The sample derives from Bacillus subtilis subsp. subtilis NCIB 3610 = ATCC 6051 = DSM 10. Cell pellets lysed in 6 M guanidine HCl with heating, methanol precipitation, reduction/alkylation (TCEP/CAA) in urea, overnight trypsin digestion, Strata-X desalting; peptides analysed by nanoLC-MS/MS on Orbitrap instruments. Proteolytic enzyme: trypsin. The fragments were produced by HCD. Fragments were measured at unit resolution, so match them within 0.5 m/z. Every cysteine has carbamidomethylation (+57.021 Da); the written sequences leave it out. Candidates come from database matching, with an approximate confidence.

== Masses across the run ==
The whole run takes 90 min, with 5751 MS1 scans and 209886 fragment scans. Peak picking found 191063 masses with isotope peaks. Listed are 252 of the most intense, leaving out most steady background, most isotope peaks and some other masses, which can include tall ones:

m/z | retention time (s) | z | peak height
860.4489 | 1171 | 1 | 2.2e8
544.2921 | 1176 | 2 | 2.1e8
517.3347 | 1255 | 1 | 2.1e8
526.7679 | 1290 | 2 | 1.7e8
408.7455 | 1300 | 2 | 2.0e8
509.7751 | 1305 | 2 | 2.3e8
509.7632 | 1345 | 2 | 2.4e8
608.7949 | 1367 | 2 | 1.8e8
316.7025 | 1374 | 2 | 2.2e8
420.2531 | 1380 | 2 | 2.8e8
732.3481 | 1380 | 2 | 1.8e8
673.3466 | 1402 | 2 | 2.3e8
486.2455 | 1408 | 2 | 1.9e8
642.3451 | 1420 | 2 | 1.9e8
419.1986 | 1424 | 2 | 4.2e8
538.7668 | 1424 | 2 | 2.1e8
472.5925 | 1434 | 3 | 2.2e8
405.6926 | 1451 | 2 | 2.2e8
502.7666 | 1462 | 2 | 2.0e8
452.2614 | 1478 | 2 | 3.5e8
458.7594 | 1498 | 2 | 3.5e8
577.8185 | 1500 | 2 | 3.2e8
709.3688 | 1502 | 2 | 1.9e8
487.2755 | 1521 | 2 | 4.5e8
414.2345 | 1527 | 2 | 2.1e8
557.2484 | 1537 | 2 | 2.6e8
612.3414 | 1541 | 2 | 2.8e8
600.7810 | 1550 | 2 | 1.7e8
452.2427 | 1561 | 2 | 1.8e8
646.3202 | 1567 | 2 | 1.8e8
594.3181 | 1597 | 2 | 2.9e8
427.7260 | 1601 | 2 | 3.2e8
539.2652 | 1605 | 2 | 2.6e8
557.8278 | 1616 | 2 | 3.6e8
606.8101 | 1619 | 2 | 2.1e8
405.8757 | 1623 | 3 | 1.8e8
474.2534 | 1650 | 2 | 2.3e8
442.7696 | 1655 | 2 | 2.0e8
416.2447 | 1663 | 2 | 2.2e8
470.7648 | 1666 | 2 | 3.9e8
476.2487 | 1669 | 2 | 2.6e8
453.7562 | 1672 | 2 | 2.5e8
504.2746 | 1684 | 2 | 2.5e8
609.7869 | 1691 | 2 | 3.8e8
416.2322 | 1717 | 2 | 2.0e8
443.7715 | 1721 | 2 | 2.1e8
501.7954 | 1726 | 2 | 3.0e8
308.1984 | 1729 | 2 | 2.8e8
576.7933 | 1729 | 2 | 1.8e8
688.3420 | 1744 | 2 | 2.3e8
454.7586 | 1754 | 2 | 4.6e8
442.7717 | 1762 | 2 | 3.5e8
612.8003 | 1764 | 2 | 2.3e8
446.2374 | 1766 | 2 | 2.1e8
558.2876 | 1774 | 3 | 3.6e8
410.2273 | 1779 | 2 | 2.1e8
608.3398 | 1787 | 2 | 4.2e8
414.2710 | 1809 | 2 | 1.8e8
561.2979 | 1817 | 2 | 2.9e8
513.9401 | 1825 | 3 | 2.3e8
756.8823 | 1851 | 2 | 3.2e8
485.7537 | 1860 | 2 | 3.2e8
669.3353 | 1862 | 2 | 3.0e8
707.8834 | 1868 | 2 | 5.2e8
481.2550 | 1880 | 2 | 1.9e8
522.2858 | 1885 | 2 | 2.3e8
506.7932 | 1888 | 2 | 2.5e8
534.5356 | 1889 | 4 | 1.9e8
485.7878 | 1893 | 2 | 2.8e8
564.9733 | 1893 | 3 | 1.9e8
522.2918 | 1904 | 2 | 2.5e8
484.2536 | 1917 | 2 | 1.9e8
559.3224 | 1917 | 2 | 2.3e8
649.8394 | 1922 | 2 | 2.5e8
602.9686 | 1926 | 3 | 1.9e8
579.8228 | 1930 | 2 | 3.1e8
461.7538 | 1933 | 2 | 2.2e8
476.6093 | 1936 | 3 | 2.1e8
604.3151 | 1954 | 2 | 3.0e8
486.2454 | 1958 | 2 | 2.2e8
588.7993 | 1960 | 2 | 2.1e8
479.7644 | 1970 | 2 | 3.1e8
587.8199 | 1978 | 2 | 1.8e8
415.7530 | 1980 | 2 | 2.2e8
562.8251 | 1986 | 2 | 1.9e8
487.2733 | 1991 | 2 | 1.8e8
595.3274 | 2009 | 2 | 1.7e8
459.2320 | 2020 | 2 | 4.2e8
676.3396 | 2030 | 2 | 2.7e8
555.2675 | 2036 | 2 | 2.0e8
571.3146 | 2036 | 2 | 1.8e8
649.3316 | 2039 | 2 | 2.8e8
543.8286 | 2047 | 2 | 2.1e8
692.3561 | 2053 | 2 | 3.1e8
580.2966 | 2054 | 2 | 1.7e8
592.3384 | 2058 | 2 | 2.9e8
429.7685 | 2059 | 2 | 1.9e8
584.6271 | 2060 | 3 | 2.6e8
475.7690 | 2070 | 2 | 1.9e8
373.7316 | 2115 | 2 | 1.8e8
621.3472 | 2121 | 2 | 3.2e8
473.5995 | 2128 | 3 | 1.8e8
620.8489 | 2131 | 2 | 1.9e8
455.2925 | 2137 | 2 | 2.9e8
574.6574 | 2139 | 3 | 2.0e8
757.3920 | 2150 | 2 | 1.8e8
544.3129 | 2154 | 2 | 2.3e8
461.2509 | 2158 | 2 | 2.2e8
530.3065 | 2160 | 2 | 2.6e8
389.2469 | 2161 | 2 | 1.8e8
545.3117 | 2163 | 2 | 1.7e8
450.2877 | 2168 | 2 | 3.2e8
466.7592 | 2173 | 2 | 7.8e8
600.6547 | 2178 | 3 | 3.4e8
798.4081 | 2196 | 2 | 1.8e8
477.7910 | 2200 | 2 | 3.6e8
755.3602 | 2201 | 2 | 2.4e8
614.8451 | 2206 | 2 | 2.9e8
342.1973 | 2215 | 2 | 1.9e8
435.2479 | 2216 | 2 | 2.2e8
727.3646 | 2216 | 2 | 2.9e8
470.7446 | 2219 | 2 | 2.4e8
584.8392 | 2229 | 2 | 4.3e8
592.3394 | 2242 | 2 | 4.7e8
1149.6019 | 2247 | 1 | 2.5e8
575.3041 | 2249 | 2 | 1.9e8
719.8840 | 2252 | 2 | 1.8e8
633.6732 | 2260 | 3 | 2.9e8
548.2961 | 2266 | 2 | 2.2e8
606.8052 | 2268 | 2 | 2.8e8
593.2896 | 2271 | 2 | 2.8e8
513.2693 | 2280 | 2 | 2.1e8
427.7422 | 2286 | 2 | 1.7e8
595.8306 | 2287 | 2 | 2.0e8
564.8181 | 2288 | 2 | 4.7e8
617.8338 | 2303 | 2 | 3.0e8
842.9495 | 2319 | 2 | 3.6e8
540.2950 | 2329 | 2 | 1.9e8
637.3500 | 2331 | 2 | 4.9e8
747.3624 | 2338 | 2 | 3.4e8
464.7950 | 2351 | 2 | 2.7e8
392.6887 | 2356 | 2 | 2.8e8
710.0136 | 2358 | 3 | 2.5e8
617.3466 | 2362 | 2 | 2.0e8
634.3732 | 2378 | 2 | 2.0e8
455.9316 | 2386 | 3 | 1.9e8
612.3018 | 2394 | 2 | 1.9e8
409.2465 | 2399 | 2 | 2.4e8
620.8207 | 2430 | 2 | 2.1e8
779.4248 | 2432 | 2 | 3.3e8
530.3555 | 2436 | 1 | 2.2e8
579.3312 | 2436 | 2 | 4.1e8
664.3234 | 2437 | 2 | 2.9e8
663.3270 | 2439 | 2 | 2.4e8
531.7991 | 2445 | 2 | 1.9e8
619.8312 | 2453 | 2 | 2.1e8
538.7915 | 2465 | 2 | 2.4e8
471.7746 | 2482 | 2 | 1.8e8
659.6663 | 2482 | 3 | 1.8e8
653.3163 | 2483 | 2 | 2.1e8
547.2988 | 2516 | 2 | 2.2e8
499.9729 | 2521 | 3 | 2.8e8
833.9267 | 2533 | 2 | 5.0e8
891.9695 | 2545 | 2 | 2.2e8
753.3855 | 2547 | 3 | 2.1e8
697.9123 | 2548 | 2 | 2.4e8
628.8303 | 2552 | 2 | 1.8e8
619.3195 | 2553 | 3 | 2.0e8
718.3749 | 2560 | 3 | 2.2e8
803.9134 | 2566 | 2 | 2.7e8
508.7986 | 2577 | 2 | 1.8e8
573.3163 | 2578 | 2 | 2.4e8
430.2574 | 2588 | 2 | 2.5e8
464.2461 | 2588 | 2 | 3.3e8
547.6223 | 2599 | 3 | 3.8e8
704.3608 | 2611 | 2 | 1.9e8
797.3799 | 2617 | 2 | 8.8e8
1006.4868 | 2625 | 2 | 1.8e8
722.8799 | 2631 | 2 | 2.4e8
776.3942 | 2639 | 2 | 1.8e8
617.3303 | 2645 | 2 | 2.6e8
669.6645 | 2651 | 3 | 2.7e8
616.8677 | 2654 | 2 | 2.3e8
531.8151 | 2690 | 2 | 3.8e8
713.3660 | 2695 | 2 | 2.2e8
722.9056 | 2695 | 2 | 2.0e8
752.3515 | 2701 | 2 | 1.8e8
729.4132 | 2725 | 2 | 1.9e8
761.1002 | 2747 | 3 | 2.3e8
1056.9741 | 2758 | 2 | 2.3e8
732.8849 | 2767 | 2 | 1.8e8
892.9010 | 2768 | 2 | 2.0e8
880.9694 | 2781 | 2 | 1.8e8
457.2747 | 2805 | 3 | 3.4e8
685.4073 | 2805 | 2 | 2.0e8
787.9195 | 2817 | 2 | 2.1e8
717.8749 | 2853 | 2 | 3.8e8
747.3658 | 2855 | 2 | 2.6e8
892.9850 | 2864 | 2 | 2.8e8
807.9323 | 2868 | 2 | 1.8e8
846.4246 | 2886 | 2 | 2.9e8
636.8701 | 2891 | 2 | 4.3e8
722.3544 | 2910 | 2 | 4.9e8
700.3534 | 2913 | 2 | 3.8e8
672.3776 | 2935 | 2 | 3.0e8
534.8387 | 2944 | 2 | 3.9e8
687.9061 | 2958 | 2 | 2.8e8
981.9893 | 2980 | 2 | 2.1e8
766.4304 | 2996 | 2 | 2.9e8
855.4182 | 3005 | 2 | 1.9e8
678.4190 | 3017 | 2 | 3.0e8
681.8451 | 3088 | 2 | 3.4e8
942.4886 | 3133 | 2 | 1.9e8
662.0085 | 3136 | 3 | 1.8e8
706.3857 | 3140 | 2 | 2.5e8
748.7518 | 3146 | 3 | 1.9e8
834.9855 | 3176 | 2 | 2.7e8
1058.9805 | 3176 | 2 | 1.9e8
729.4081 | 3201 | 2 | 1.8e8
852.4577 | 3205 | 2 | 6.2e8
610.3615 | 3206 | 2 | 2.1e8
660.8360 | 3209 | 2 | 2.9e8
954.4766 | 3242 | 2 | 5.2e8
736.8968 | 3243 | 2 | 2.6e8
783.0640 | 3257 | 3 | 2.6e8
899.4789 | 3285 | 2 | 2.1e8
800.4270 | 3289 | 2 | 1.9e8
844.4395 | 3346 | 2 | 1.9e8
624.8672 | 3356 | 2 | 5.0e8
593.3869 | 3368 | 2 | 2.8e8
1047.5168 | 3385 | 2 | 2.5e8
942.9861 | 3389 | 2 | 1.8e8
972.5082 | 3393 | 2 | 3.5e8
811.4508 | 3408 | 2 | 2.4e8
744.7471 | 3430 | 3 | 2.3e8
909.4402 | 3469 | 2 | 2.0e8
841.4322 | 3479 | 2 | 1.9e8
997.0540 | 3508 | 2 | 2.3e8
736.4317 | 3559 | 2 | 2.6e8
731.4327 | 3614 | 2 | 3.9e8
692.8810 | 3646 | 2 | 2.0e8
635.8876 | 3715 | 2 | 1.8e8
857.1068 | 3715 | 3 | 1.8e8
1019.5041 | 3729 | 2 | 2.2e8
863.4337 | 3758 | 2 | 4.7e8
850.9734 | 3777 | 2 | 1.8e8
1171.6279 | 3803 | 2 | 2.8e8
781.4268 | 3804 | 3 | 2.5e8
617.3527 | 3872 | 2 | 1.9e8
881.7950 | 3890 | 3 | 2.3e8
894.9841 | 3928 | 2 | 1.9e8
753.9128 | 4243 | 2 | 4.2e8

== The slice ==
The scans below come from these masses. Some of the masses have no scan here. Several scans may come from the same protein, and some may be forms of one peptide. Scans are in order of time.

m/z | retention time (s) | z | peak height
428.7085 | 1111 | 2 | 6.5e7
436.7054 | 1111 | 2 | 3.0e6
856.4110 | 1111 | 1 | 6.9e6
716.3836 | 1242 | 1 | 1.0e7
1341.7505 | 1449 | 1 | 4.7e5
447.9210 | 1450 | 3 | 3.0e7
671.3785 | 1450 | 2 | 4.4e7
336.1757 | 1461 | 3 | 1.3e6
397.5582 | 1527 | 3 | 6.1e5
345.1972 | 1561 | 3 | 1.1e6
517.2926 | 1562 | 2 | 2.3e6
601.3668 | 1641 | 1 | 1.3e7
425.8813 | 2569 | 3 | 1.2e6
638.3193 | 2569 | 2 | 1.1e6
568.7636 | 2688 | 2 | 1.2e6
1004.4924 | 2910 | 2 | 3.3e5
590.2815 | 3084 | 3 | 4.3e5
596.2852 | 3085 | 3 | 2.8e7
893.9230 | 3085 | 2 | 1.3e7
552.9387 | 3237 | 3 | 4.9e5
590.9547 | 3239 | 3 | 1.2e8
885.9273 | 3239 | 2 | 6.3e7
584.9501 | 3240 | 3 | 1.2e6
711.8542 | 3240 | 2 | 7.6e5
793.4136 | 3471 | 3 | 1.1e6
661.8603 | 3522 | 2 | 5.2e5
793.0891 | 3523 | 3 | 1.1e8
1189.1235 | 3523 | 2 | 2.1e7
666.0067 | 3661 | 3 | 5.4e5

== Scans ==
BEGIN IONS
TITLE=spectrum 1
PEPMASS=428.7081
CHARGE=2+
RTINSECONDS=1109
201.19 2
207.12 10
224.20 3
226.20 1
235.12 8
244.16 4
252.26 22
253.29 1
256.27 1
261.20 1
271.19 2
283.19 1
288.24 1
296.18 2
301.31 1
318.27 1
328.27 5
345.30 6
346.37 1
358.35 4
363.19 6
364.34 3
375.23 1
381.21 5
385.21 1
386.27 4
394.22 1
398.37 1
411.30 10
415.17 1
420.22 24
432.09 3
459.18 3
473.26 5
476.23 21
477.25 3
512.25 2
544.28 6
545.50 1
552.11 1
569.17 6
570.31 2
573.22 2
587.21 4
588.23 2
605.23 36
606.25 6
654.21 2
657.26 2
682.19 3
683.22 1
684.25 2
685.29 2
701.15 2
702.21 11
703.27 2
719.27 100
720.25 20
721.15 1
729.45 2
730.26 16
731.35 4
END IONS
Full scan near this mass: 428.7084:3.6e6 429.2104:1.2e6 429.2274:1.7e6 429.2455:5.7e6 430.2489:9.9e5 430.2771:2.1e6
Interpretation: HNEMGIR (prob. 99%)
From: Uncharacterized protein YfmG (yfmG, O34722)
Fragment matches: a2 at 224.20, b2-NH3 at 235.12, b2 at 252.26, y2-NH3 at 271.19, y3-NH3 at 328.27, y3 at 345.30, b3-H2O at 363.19, b3 at 381.21, y4-NH3 at 459.18, y4 at 476.23, y4 M+1 at 477.25, b5 at 569.17, b5 M+1 at 570.31, y5-H2O at 587.21, y5 at 605.23, y5 M+1 at 606.25, b6 at 682.19, b6 M+1 at 683.22, y6-NH3 at 702.21, y6-NH3 M+1 at 703.27, y6 at 719.27, y6 M+1 at 720.25

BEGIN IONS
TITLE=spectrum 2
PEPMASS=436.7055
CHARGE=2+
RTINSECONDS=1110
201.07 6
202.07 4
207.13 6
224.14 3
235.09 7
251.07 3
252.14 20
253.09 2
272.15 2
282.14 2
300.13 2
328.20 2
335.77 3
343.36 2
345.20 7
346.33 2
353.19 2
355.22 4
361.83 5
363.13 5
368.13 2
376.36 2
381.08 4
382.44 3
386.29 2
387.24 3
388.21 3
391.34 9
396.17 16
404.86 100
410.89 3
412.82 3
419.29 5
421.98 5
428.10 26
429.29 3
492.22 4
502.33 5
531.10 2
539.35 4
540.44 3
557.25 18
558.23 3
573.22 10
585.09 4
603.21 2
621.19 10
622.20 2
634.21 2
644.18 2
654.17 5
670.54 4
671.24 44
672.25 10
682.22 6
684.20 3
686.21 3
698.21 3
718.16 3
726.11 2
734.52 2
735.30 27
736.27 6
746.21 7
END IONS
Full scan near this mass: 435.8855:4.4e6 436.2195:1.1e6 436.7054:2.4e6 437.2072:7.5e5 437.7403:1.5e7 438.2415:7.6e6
Compared with scan 1, this peptide measures about 15.99 Da heavier. Shared peaks include scan 1's b2, b3 and y3. Moved by the same mass: that scan's b5 to 585.09, b6 to 698.21, y4 to 492.22, y5 to 621.19, y6 to 735.30.
Interpretation: HNEM(+15.99)GIR (prob. 99%)
From: Uncharacterized protein YfmG (yfmG, O34722)
Fragment matches: a2 at 224.14, b2-NH3 at 235.09, b2 at 252.14, y3-NH3 at 328.20, y3 at 345.20, a3 at 353.19, b3-H2O at 363.13, b3 at 381.08, y4 at 492.22, a5 at 557.25, b5 at 585.09, y5 at 621.19, y5 M+1 at 622.20, b6 at 698.21, y6 at 735.30, y6 M+1 at 736.27

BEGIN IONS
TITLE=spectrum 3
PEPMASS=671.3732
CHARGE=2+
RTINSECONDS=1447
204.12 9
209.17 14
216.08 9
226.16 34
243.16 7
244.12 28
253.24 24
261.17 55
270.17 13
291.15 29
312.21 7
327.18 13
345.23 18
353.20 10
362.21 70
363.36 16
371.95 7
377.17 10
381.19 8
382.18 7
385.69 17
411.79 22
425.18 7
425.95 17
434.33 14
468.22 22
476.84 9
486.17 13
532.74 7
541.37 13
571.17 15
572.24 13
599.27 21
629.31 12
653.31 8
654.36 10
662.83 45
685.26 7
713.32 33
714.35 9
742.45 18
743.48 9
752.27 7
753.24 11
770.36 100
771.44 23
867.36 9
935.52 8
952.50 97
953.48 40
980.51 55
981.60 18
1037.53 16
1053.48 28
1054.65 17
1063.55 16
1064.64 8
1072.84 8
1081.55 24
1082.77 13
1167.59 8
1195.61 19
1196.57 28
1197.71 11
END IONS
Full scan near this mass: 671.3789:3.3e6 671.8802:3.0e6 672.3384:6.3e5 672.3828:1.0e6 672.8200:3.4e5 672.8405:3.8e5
Interpretation: IRESINGPITNK (prob. 90%)
From: Uncharacterized protein YfmG (yfmG, O34722)
Fragment matches: y2-H2O at 243.16, y2-NH3 at 244.12, y2 at 261.17, b2 at 270.17, y3 at 362.21, y3 M+1 at 363.36, b3-H2O at 381.19, b7++ at 385.69, b8-H2O++ at 425.18, b8++ at 434.33, b4-H2O at 468.22, b4 at 486.17, b10++ at 541.37, b5 at 599.27, y6 at 629.31, b6 at 713.32, b6 M+1 at 714.35, b7-H2O at 752.27, b7 at 770.36, b7 M+1 at 771.44, b8 at 867.36, b9 at 980.51, b9 M+1 at 981.60, b10-H2O at 1063.55, b10 at 1081.55, a11 at 1167.59, b11 at 1195.61

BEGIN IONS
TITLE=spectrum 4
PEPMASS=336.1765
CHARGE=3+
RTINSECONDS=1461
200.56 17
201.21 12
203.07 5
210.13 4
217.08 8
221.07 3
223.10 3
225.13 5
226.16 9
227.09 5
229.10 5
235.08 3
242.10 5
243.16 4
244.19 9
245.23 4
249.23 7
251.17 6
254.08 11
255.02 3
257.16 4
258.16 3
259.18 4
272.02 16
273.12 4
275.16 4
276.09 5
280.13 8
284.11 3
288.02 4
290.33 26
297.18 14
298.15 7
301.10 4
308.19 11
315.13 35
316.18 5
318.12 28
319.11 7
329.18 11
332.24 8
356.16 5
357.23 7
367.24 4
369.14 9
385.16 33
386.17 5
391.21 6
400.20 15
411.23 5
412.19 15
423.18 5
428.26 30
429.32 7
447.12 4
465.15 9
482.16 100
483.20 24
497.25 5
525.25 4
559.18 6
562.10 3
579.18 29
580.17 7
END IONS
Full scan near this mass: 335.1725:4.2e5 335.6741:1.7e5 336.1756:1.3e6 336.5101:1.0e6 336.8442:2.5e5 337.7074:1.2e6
Interpretation: AKDIPFCR (prob. 95%)
From: Uncharacterized protein YfmG (yfmG, O34722)
Fragment matches: b5-H2O++ at 254.08, y4++ at 290.33, b3-H2O at 297.18, b3 at 315.13, y2-NH3 at 318.12, b4 at 428.26, b4 M+1 at 429.32, y3-NH3 at 465.15, y3 at 482.16, y3 M+1 at 483.20, b5 at 525.25, y4 at 579.18, y4 M+1 at 580.17

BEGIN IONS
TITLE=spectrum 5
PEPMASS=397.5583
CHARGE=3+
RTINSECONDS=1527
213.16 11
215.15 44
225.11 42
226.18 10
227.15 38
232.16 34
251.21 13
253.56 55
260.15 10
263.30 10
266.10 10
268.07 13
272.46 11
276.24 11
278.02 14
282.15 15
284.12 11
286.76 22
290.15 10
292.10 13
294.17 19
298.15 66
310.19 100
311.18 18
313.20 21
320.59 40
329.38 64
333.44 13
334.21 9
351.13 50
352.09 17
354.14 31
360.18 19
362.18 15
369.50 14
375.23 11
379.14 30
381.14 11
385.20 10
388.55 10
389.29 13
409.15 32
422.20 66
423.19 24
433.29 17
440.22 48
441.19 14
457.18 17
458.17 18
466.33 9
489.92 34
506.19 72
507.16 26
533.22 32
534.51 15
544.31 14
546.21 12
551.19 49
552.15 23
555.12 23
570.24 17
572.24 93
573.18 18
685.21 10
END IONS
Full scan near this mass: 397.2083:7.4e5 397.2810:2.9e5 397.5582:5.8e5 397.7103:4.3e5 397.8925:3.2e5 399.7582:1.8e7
Interpretation: CVK(+70.04)NIPVYK (prob. 90%)
From: Uncharacterized protein YfmG (yfmG, O34722)
Fragment matches: a2 at 232.16, y4++ at 253.56, b2 at 260.15, b4++ at 286.76, y2 or y5++ at 310.19, y3 at 409.15, b3 at 458.17, y7++ at 466.33, y4 at 506.19, y4 M+1 at 507.16, b4 at 572.24, b4 M+1 at 573.18, b5 at 685.21

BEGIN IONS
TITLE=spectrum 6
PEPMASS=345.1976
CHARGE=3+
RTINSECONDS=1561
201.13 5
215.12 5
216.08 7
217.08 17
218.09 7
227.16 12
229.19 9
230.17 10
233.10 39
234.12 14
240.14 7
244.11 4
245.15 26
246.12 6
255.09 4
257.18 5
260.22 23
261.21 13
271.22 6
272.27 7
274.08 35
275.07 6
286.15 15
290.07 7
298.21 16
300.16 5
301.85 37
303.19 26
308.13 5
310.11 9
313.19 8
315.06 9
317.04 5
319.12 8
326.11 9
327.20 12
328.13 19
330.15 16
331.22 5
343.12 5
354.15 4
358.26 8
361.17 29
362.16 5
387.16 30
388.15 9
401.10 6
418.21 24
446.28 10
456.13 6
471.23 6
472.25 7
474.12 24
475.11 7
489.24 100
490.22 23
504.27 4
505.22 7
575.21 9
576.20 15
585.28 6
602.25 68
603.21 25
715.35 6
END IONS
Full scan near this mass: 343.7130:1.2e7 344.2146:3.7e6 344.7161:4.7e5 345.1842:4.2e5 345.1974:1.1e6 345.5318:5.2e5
Interpretation: GNFIIADRK (prob. 85%) / anything else (prob. 15%)
From: Glycine betaine/carnitine/choline transport system permease protein OpuCD (opuCD, O34742)
Fragment matches: b4++ at 217.08, y4++ at 245.15, y2-NH3 at 286.15, y5++ at 301.85, y2 at 303.19, b3 at 319.12, y3 at 418.21, y4 at 489.24, y4 M+1 at 490.22, y5 at 602.25, y5 M+1 at 603.21, y6 at 715.35

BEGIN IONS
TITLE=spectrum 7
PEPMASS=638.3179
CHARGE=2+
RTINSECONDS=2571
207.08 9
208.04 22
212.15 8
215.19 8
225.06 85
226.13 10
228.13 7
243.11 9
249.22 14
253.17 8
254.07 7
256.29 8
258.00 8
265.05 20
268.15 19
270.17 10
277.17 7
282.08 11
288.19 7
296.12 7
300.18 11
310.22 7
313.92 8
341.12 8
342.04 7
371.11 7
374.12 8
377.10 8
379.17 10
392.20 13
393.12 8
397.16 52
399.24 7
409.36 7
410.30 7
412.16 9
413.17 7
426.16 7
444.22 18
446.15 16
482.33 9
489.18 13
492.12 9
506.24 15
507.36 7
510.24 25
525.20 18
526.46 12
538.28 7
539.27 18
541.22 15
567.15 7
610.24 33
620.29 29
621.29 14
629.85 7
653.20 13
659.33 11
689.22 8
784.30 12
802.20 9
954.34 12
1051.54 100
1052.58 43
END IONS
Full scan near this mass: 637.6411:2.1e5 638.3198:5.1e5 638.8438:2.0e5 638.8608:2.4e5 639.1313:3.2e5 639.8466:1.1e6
Interpretation: SHPGLMFPSFR (prob. 99%)
From: Uncharacterized protein YfmG (yfmG, O34722)
Fragment matches: b2-H2O at 207.08, b2 at 225.06, b4 at 379.17, y4-NH3 at 489.18, b5 at 492.12, y4 at 506.24, y4 M+1 at 507.36, y9++ at 526.46, y5 at 653.20, y6 at 784.30, b9 or y8 at 954.34, y9 at 1051.54, y9 M+1 at 1052.58

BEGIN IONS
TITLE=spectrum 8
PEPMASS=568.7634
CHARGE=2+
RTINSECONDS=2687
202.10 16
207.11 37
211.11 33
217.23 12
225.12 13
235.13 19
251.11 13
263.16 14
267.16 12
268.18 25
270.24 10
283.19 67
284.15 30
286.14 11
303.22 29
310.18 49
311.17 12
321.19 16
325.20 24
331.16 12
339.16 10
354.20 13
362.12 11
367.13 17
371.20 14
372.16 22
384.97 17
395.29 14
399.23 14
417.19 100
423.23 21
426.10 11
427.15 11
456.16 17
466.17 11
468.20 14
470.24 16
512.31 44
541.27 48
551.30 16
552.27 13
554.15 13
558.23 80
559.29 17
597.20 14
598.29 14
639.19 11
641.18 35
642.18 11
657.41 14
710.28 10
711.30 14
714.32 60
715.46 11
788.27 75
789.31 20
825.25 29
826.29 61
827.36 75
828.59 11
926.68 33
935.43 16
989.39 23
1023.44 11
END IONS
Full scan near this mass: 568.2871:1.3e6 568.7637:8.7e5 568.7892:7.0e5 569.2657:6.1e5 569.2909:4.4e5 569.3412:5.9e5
Interpretation: GGSFFSHPGLM (prob. 99%)
From: Uncharacterized protein YfmG (yfmG, O34722)
Fragment matches: b3 at 202.10, y2 at 263.16, y6++ or a4 at 321.19, b4-H2O at 331.16, y4 at 417.19, y8++ or a5 at 468.20, y5 at 554.15, y6 at 641.18, y6 M+1 at 642.18, y7 at 788.27, y7 M+1 at 789.31, y8 at 935.43

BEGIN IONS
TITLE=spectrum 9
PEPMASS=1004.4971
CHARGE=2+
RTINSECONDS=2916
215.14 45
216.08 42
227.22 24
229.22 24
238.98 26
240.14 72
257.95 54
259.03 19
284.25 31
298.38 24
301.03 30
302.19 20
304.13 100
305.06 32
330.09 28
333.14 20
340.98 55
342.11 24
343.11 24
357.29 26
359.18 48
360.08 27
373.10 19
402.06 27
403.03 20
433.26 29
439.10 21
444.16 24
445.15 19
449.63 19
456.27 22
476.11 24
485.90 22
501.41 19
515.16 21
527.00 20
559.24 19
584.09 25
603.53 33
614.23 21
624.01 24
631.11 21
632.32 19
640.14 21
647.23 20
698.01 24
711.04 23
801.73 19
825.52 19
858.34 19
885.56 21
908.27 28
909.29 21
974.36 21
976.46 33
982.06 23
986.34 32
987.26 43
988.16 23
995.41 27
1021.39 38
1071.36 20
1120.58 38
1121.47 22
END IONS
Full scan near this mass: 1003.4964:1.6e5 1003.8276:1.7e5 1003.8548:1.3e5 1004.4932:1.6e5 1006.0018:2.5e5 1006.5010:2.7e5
Interpretation: no confident match

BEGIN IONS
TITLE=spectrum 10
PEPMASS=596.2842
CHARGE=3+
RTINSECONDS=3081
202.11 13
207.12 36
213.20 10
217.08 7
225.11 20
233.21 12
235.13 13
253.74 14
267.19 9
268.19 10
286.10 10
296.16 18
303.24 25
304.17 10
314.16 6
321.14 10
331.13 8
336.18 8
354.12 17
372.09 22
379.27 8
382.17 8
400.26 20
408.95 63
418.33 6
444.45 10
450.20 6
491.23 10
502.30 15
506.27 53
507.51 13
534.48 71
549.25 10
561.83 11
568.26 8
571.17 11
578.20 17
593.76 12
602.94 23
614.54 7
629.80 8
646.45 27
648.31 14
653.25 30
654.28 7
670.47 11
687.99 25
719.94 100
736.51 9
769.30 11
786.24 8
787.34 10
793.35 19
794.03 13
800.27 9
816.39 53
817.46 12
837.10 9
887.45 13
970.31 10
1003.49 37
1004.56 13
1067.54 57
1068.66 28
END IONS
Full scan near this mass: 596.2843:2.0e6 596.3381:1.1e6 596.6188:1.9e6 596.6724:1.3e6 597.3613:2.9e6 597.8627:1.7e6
Interpretation: GGSFFSHPGLM(+15.99)FPSFR (prob. 99%)
From: Uncharacterized protein YfmG (yfmG, O34722)
Fragment matches: b3 at 202.11, y4++ at 253.74, b4-H2O at 331.13, b8-H2O++ at 400.26, y3 or b8++ at 408.95, y4 at 506.27, y9++ at 534.48, y10++ at 602.94, y11++ at 646.45, y5 at 653.25, y5 M+1 at 654.28, y12++ at 719.94, y13++ at 793.35, y6 at 800.27, y14++ at 837.10, y8 at 970.31, y9 at 1067.54, y9 M+1 at 1068.66

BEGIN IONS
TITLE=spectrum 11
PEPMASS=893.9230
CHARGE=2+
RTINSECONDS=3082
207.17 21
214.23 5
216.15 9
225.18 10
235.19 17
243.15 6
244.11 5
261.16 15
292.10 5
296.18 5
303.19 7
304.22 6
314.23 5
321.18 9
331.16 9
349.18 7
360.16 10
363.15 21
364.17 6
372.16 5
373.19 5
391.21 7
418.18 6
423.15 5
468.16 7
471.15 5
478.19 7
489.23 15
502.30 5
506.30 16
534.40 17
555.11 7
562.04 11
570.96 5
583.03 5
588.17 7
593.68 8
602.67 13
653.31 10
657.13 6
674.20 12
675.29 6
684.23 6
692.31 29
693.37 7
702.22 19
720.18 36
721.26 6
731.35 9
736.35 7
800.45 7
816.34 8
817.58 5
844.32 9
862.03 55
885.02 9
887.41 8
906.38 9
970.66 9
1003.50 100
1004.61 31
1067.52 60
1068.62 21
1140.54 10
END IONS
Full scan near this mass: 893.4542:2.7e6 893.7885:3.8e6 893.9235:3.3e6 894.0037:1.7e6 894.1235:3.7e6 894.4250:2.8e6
The same neutral mass as scan 10, in a different charge state and at about the same time. Recurring here: scan 10's y4, y5, y6, y8, y9 and y9++.
Interpretation: GGSFFSHPGLM(+15.99)FPSFR (prob. 90%)
From: Uncharacterized protein YfmG (yfmG, O34722)
Fragment matches: a4 at 321.18, b4-H2O at 331.16, b4 at 349.18, y3-H2O at 391.21, a5 at 468.16, b5-H2O at 478.19, y4-NH3 at 489.23, y4 at 506.30, y9++ at 534.40, y5 at 653.31, a7 at 692.31, b7-H2O at 702.22, b7 or y12++ at 720.18, y6 at 800.45, precursor-H2O++ at 885.02, y8 at 970.66, y9 at 1067.52, y9 M+1 at 1068.62

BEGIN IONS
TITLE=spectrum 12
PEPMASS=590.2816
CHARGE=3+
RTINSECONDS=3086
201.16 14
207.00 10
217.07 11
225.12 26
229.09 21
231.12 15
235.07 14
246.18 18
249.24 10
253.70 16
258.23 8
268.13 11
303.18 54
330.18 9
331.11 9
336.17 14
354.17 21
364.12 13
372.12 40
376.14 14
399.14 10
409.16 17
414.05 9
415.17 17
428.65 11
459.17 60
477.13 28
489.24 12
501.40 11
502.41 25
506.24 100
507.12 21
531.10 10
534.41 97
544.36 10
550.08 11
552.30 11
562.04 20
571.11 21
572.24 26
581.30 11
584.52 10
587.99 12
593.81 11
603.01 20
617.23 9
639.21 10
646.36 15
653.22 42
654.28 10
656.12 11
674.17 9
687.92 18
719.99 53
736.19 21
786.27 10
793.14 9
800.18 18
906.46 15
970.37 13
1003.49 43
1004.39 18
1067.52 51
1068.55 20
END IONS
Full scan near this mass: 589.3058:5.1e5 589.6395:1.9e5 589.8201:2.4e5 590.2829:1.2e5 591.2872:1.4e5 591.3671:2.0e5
Compared with scan 10, the neutral mass is about 18.01 Da lighter. The peaks in common include scan 10's y5, y6, y8, y9, y9++, y10++, y11++ and y12++.
Interpretation: GGS(-18.01)FFSHPGLM(+15.99)FPSFR (prob. 85%) / anything else (prob. 15%)
From: Uncharacterized protein YfmG (yfmG, O34722)
Fragment matches: y4++ at 253.70, y3 at 409.16, b9++ at 428.65, y4 at 506.24, y4 M+1 at 507.12, y9++ at 534.41, precursor-H2O+++ at 584.52, y10++ at 603.01, y11++ at 646.36, y5 at 653.22, y5 M+1 at 654.28, y12++ at 719.99, y6 at 800.18, y8 at 970.37, y9 at 1067.52, y9 M+1 at 1068.55

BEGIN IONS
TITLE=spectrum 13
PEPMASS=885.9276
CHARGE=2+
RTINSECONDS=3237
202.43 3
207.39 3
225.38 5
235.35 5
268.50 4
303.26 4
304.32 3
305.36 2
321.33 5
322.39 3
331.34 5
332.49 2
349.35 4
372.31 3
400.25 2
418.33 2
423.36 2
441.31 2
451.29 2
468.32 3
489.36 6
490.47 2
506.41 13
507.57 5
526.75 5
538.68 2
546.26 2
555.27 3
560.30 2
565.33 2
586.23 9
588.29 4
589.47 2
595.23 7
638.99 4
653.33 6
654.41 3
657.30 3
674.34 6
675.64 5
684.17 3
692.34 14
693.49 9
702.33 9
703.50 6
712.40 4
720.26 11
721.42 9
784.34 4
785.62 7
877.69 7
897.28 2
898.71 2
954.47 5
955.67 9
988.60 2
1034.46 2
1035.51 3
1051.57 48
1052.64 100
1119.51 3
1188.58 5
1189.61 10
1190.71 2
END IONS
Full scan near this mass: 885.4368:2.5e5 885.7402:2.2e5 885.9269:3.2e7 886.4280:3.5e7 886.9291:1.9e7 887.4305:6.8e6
Compared with scan 10, this peptide measures about 15.99 Da lighter. The peaks in common include that scan's y4 and y5. Moved by the same mass: scan 10's y6 to 784.34, y8 to 954.47, y9 to 1051.57.
Interpretation: GGSFFSHPGLMFPSFR (prob. 99%)
From: Uncharacterized protein YfmG (yfmG, O34722)
Fragment matches: y4 at 506.41, y4 M+1 at 507.57, a6 at 555.27, b6-H2O at 565.33, y10-H2O++ or y10-NH3++ at 586.23, y5 at 653.33, a7 at 692.34, b7-H2O at 702.33, b7 at 720.26, y6 at 784.34, y8 at 954.47, y9-NH3 at 1034.46, y9 at 1051.57, y10 at 1188.58

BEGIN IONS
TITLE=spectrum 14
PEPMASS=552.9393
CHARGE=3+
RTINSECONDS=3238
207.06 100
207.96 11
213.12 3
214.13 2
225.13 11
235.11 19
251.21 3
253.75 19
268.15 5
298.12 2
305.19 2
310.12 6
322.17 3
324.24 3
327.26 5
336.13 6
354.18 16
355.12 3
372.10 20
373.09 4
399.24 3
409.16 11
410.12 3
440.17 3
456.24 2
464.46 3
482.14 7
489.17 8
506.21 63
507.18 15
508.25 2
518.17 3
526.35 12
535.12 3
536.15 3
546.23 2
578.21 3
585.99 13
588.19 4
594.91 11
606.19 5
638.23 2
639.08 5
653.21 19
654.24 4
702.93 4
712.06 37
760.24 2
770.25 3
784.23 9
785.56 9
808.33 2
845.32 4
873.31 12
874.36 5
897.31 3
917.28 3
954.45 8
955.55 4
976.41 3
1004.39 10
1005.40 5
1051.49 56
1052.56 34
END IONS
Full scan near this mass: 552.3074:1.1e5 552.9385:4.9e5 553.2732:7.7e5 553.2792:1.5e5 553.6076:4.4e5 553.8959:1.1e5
Compared with scan 13, this peptide measures about 114.04 Da lighter. The two peak together, so the shorter may have broken off the longer in the ion source. Recurring here: that scan's y4, y5, y6, y8 and y9. Shifted by that mass: scan 13's b7 to 606.19 (b5 here).
Interpretation: SFFSHPGLMFPSFR (prob. 99%)
From: Uncharacterized protein YfmG (yfmG, O34722)
Fragment matches: a2 at 207.06, b2 at 235.11, y4++ at 253.75, y2 at 322.17, a3 at 354.18, b7-H2O++ or b7-NH3++ at 372.10, y3 at 409.16, y3 M+1 at 410.12, y4-NH3 at 489.17, y4 at 506.21, y4 M+1 at 507.18, y9++ at 526.35, a5 at 578.21, b5-H2O at 588.19, y10++ at 594.91, b5 at 606.19, y11++ at 638.23, y5 at 653.21, y5 M+1 at 654.24, y12++ at 712.06, b7 at 760.24, y6 at 784.23, y13++ at 785.56, b8 at 873.31, b8 M+1 at 874.36, y7 at 897.31, y8 at 954.45, y8 M+1 at 955.55, b9 at 1004.39, b9 M+1 at 1005.40, y9 at 1051.49, y9 M+1 at 1052.56

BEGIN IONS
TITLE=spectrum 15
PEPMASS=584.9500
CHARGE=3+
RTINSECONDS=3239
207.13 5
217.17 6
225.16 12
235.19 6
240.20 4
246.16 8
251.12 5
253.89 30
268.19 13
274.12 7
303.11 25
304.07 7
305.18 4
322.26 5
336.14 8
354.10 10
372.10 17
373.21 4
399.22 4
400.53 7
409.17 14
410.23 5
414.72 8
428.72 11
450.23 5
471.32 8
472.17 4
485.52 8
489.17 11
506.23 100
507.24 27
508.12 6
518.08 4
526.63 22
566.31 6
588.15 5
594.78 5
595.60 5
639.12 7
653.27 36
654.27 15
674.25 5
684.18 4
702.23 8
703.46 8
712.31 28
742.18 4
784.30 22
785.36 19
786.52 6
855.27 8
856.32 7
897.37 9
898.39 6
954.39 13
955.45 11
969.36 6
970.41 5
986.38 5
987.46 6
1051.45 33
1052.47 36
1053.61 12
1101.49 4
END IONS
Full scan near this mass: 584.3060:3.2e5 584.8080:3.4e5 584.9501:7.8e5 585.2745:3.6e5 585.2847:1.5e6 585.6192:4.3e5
Relative to scan 12, the neutral mass is about 15.99 Da lighter. Shared peaks include scan 12's b9++, y3, y4, y4++ and y5. Moved by the same mass, divided by the ion's charge: scan 12's y6 to 784.30, y8 to 954.39, y9 to 1051.45, y9++ to 526.63, y10++ to 594.78.
Interpretation: GGS(-18.01)FFSHPGLMFPSFR (prob. 85%) / anything else (prob. 15%)
From: Uncharacterized protein YfmG (yfmG, O34722)
Fragment matches: y4++ at 253.89, a4 at 303.11, y2 at 322.26, y3 at 409.17, b9++ at 428.72, y4-NH3 at 489.17, y4 at 506.23, y4 M+1 at 507.24, y9++ at 526.63, y10++ at 594.78, y5 at 653.27, y5 M+1 at 654.27, a7 at 674.25, b7-H2O at 684.18, b7 at 702.23, y12++ at 712.31, y6 at 784.30, y7 at 897.37, y7 M+1 at 898.39, y8 at 954.39, b10 at 969.36, y9 at 1051.45

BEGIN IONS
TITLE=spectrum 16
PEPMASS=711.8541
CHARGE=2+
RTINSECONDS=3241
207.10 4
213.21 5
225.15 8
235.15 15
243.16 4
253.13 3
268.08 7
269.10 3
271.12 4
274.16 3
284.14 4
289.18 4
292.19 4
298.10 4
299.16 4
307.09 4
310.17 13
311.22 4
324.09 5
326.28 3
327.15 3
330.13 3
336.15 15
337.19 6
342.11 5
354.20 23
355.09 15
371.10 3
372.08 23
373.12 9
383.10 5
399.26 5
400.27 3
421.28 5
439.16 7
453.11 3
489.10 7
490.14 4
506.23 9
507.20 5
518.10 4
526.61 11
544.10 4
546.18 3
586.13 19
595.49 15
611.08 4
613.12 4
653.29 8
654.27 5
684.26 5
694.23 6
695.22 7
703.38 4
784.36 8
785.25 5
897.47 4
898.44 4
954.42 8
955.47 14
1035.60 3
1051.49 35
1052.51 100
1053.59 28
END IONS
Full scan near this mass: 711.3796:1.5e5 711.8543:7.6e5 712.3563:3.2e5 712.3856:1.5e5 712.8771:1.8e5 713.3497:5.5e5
Relative to scan 7, the neutral mass is about 147.07 Da heavier. Recurring here: that scan's y4, y5, y6, y9 and y9++. Shifted by that mass: that scan's b2 to 372.08 (b3 here).
Interpretation: FSHPGLMFPSFR (prob. 99%)
From: Uncharacterized protein YfmG (yfmG, O34722)
Fragment matches: a2 at 207.10, b2 at 235.15, b3-H2O at 354.20, b3 at 372.08, b3 M+1 at 373.12, y4 at 506.23, y9++ at 526.61, y5 at 653.29, y6 at 784.36, y6 M+1 at 785.25, y7 at 897.47, y8 at 954.42, y9 at 1051.49

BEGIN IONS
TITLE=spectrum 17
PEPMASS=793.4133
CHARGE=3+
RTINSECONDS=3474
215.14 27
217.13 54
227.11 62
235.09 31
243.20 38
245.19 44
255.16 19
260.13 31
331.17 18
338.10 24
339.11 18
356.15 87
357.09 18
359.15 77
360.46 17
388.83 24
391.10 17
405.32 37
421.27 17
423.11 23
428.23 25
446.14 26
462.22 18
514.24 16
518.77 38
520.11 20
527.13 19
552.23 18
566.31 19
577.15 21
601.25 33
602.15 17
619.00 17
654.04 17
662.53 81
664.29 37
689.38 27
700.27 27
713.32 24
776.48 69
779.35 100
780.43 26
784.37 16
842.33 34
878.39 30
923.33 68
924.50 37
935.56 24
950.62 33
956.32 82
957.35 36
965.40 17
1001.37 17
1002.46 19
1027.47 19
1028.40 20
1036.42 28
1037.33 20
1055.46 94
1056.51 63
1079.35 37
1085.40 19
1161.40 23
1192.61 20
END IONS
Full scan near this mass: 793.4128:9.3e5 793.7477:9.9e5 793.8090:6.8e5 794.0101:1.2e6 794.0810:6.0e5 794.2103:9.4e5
Interpretation: AFHPIFENVPFNSVN(+0.98)SFAVLK (prob. 98%)
From: Uncharacterized protein YfmG (yfmG, O34722)
Fragment matches: b4++ at 227.11, y2 at 260.13, b3-H2O at 338.10, b3 at 356.15, y3 at 359.15, b5 at 566.31, y5 or b10++ at 577.15, y12++ at 662.53, y6 at 664.29, b6 at 713.32, y7 at 779.35, y7 M+1 at 780.43, b7 at 842.33, y8 at 878.39, b8 at 956.32, b8 M+1 at 957.35, y9 at 965.40, b18-H2O++ at 1001.37, a9 at 1027.47, b9 at 1055.46, b9 M+1 at 1056.51, y10 at 1079.35

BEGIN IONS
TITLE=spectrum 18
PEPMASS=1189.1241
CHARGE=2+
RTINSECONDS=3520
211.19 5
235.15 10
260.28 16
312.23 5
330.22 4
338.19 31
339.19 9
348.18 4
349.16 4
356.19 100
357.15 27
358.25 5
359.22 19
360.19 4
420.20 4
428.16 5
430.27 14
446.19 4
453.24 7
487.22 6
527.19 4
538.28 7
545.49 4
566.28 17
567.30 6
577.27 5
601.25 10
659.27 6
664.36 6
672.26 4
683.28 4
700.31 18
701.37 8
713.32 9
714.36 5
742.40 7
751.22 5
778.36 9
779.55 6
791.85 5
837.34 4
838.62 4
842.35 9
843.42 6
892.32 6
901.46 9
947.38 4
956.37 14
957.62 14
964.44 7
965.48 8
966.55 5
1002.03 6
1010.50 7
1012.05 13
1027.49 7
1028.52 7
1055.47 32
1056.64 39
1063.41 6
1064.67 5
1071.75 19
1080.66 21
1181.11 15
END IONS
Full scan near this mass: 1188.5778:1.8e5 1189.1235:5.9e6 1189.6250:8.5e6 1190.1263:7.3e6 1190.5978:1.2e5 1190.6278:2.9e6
Relative to scan 17, this peptide measures about 0.98 Da lighter. Recurring here: that scan's b5, b6, b7, b8, b9, y2, y3 and y6.
Interpretation: AFHPIFENVPFNSVNSFAVLK (prob. 99%)
From: Uncharacterized protein YfmG (yfmG, O34722)
Fragment matches: y2 at 260.28, b3-H2O at 338.19, b3 at 356.19, b3 M+1 at 357.15, y3 at 359.22, y3 M+1 at 360.19, y4 at 430.27, b4 at 453.24, a5 at 538.28, b5 at 566.28, b5 M+1 at 567.30, y5 at 577.27, y6 at 664.36, b6 at 713.32, b6 M+1 at 714.36, y7 at 778.36, b7 at 842.35, y9-NH3 at 947.38, b8 at 956.37, y9 at 964.44, a9 at 1027.49, b9 at 1055.47

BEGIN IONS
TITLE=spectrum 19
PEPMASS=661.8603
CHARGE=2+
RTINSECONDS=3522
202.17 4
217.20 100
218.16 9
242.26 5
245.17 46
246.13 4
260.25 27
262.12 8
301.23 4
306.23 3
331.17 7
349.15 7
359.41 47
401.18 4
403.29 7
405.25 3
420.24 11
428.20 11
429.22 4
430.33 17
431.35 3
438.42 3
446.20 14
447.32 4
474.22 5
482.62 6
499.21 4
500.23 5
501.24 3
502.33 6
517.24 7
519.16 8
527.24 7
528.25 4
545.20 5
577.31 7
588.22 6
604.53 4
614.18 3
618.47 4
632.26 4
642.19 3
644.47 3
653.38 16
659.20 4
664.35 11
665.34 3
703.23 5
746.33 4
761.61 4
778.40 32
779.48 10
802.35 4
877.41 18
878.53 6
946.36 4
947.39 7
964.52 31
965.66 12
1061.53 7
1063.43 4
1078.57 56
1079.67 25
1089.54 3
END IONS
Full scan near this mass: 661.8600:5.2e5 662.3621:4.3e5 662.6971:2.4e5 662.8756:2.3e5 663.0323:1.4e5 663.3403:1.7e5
Compared with scan 18, this peptide measures about 1054.53 Da lighter. The two peak together, so the shorter may have broken off the longer in the ion source. The peaks in common include scan 18's y2, y3, y4, y5, y6, y7 and y9.
Interpretation: PFNSVNSFAVLK (prob. 99%)
From: Uncharacterized protein YfmG (yfmG, O34722)
Fragment matches: a2 at 217.20, y2-H2O at 242.26, b2 at 245.17, y2 at 260.25, a3 at 331.17, y3 at 359.41, b4-H2O at 428.20, y4 at 430.33, y4 M+1 at 431.35, b4 at 446.20, b4 M+1 at 447.32, a5 at 517.24, b5-H2O at 527.24, b5 at 545.20, y5 at 577.31, b6-NH3 at 642.19, b6 at 659.20, y6 at 664.35, y6 M+1 at 665.34, b7 at 746.33, y7 at 778.40, y7 M+1 at 779.48, y8 at 877.41, y8 M+1 at 878.53, y9 at 964.52, y9 M+1 at 965.66, y10-NH3 at 1061.53, b10 at 1063.43, y10 at 1078.57, y10 M+1 at 1079.67

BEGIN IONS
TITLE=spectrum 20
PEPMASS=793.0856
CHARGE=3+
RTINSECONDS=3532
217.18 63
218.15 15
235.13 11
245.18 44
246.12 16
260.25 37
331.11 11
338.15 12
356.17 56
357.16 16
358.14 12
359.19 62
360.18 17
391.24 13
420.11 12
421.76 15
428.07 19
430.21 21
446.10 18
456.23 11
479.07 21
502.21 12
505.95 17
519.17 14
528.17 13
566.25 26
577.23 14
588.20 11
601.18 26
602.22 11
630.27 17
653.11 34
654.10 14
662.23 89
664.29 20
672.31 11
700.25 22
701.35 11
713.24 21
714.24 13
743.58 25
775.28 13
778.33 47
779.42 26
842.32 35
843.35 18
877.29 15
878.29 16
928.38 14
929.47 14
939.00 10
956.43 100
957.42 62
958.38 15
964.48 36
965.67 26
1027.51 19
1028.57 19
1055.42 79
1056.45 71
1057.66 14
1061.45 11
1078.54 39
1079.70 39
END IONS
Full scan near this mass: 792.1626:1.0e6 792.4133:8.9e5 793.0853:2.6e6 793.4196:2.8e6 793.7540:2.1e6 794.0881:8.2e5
The same neutral mass as scan 18, at another charge and at about the same time. The peaks in common include scan 18's b8, b9, y2, y3, y4, y6, y7 and y9.
Interpretation: AFHPIFENVPFNSVNSFAVLK (prob. 99%)
From: Uncharacterized protein YfmG (yfmG, O34722)
Fragment matches: y2 at 260.25, b3-H2O at 338.15, b3 at 356.17, y3 at 359.19, y3 M+1 at 360.18, b7++ at 421.76, y4 at 430.21, b9++ at 528.17, b5 at 566.25, y5 or b10++ at 577.23, y12++ at 662.23, y6 at 664.29, b6 at 713.24, y7 at 778.33, y7 M+1 at 779.42, b7 at 842.32, b7 M+1 at 843.35, a8 at 928.38, b8 at 956.43, b8 M+1 at 957.42, y9 at 964.48, y9 M+1 at 965.67, a9 at 1027.51, b9 at 1055.42, y10-NH3 at 1061.45, y10 at 1078.54

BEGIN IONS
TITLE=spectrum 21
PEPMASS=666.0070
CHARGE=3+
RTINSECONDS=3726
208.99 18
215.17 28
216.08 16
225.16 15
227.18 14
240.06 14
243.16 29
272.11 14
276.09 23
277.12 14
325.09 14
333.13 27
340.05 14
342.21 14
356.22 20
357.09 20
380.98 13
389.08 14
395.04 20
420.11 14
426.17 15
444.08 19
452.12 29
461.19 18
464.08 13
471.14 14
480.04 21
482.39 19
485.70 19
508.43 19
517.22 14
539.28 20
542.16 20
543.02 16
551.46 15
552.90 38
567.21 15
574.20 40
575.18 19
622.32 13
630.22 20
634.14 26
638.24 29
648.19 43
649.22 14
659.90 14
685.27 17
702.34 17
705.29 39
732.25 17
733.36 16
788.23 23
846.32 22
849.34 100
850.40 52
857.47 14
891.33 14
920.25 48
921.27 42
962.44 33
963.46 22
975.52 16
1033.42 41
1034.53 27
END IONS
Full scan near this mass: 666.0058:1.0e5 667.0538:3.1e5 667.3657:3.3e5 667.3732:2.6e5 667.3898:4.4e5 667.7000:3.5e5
Interpretation: AHFDAYTNLIFQIQGEK with an M+1 precursor (prob. 90%)
From: Uncharacterized protein YxbC (yxbC, P46327)
Fragment matches: b2 at 208.99, y2 at 276.09, y3 at 333.13, y4 at 461.19, b4 at 471.14, b9++ at 517.22, b5 at 542.16, y5 at 574.20, y5 M+1 at 575.18, precursor-H2O+++ at 659.90, y6-NH3 at 685.27, y6 at 702.34, b6 at 705.29, b7-H2O at 788.23, y7 at 849.34, y7 M+1 at 850.40, b8 at 920.25, y8 or y16++ at 962.44, b9 at 1033.42, b9 M+1 at 1034.53

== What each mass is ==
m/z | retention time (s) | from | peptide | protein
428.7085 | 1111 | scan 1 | HNEMGIR | yfmG
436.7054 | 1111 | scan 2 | HNEM(+15.99)GIR | yfmG
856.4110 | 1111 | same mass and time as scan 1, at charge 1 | HNEMGIR | yfmG
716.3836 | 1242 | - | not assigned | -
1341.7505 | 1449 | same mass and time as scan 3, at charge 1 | IRESINGPITNK | yfmG
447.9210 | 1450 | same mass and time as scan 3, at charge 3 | IRESINGPITNK | yfmG
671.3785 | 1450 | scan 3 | IRESINGPITNK | yfmG
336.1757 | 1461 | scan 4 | AKDIPFCR | yfmG
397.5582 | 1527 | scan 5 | CVK(+70.04)NIPVYK | yfmG
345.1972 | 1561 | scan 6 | GNFIIADRK | opuCD
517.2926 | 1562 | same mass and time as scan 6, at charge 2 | GNFIIADRK | opuCD
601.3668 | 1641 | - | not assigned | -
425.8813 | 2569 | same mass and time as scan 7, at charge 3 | SHPGLMFPSFR | yfmG
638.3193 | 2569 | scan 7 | SHPGLMFPSFR | yfmG
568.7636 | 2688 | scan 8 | GGSFFSHPGLM | yfmG
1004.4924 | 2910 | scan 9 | not assigned | -
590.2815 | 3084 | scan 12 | GGS(-18.01)FFSHPGLM(+15.99)FPSFR | yfmG
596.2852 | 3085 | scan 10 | GGSFFSHPGLM(+15.99)FPSFR | yfmG
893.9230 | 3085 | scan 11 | GGSFFSHPGLM(+15.99)FPSFR | yfmG
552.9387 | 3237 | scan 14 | SFFSHPGLMFPSFR | yfmG
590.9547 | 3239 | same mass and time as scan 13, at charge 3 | GGSFFSHPGLMFPSFR | yfmG
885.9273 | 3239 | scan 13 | GGSFFSHPGLMFPSFR | yfmG
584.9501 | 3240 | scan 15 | GGS(-18.01)FFSHPGLMFPSFR | yfmG
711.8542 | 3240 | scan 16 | FSHPGLMFPSFR | yfmG
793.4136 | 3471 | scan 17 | AFHPIFENVPFNSVN(+0.98)SFAVLK | yfmG
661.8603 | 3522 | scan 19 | PFNSVNSFAVLK | yfmG
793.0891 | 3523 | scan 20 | AFHPIFENVPFNSVNSFAVLK | yfmG
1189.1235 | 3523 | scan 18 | AFHPIFENVPFNSVNSFAVLK | yfmG
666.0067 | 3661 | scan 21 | AHFDAYTNLIFQIQGEK with an M+1 precursor | yxbC

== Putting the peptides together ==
- Scans 1, 2, 3, 4, 5, 7, 8, 10, 11, 12, 13, 14, 15, 16, 17, 18, 19 and 20: 11 peptides of Uncharacterized protein YfmG (yfmG, O34722). These scans cover residues 412-484 of its 487 residues.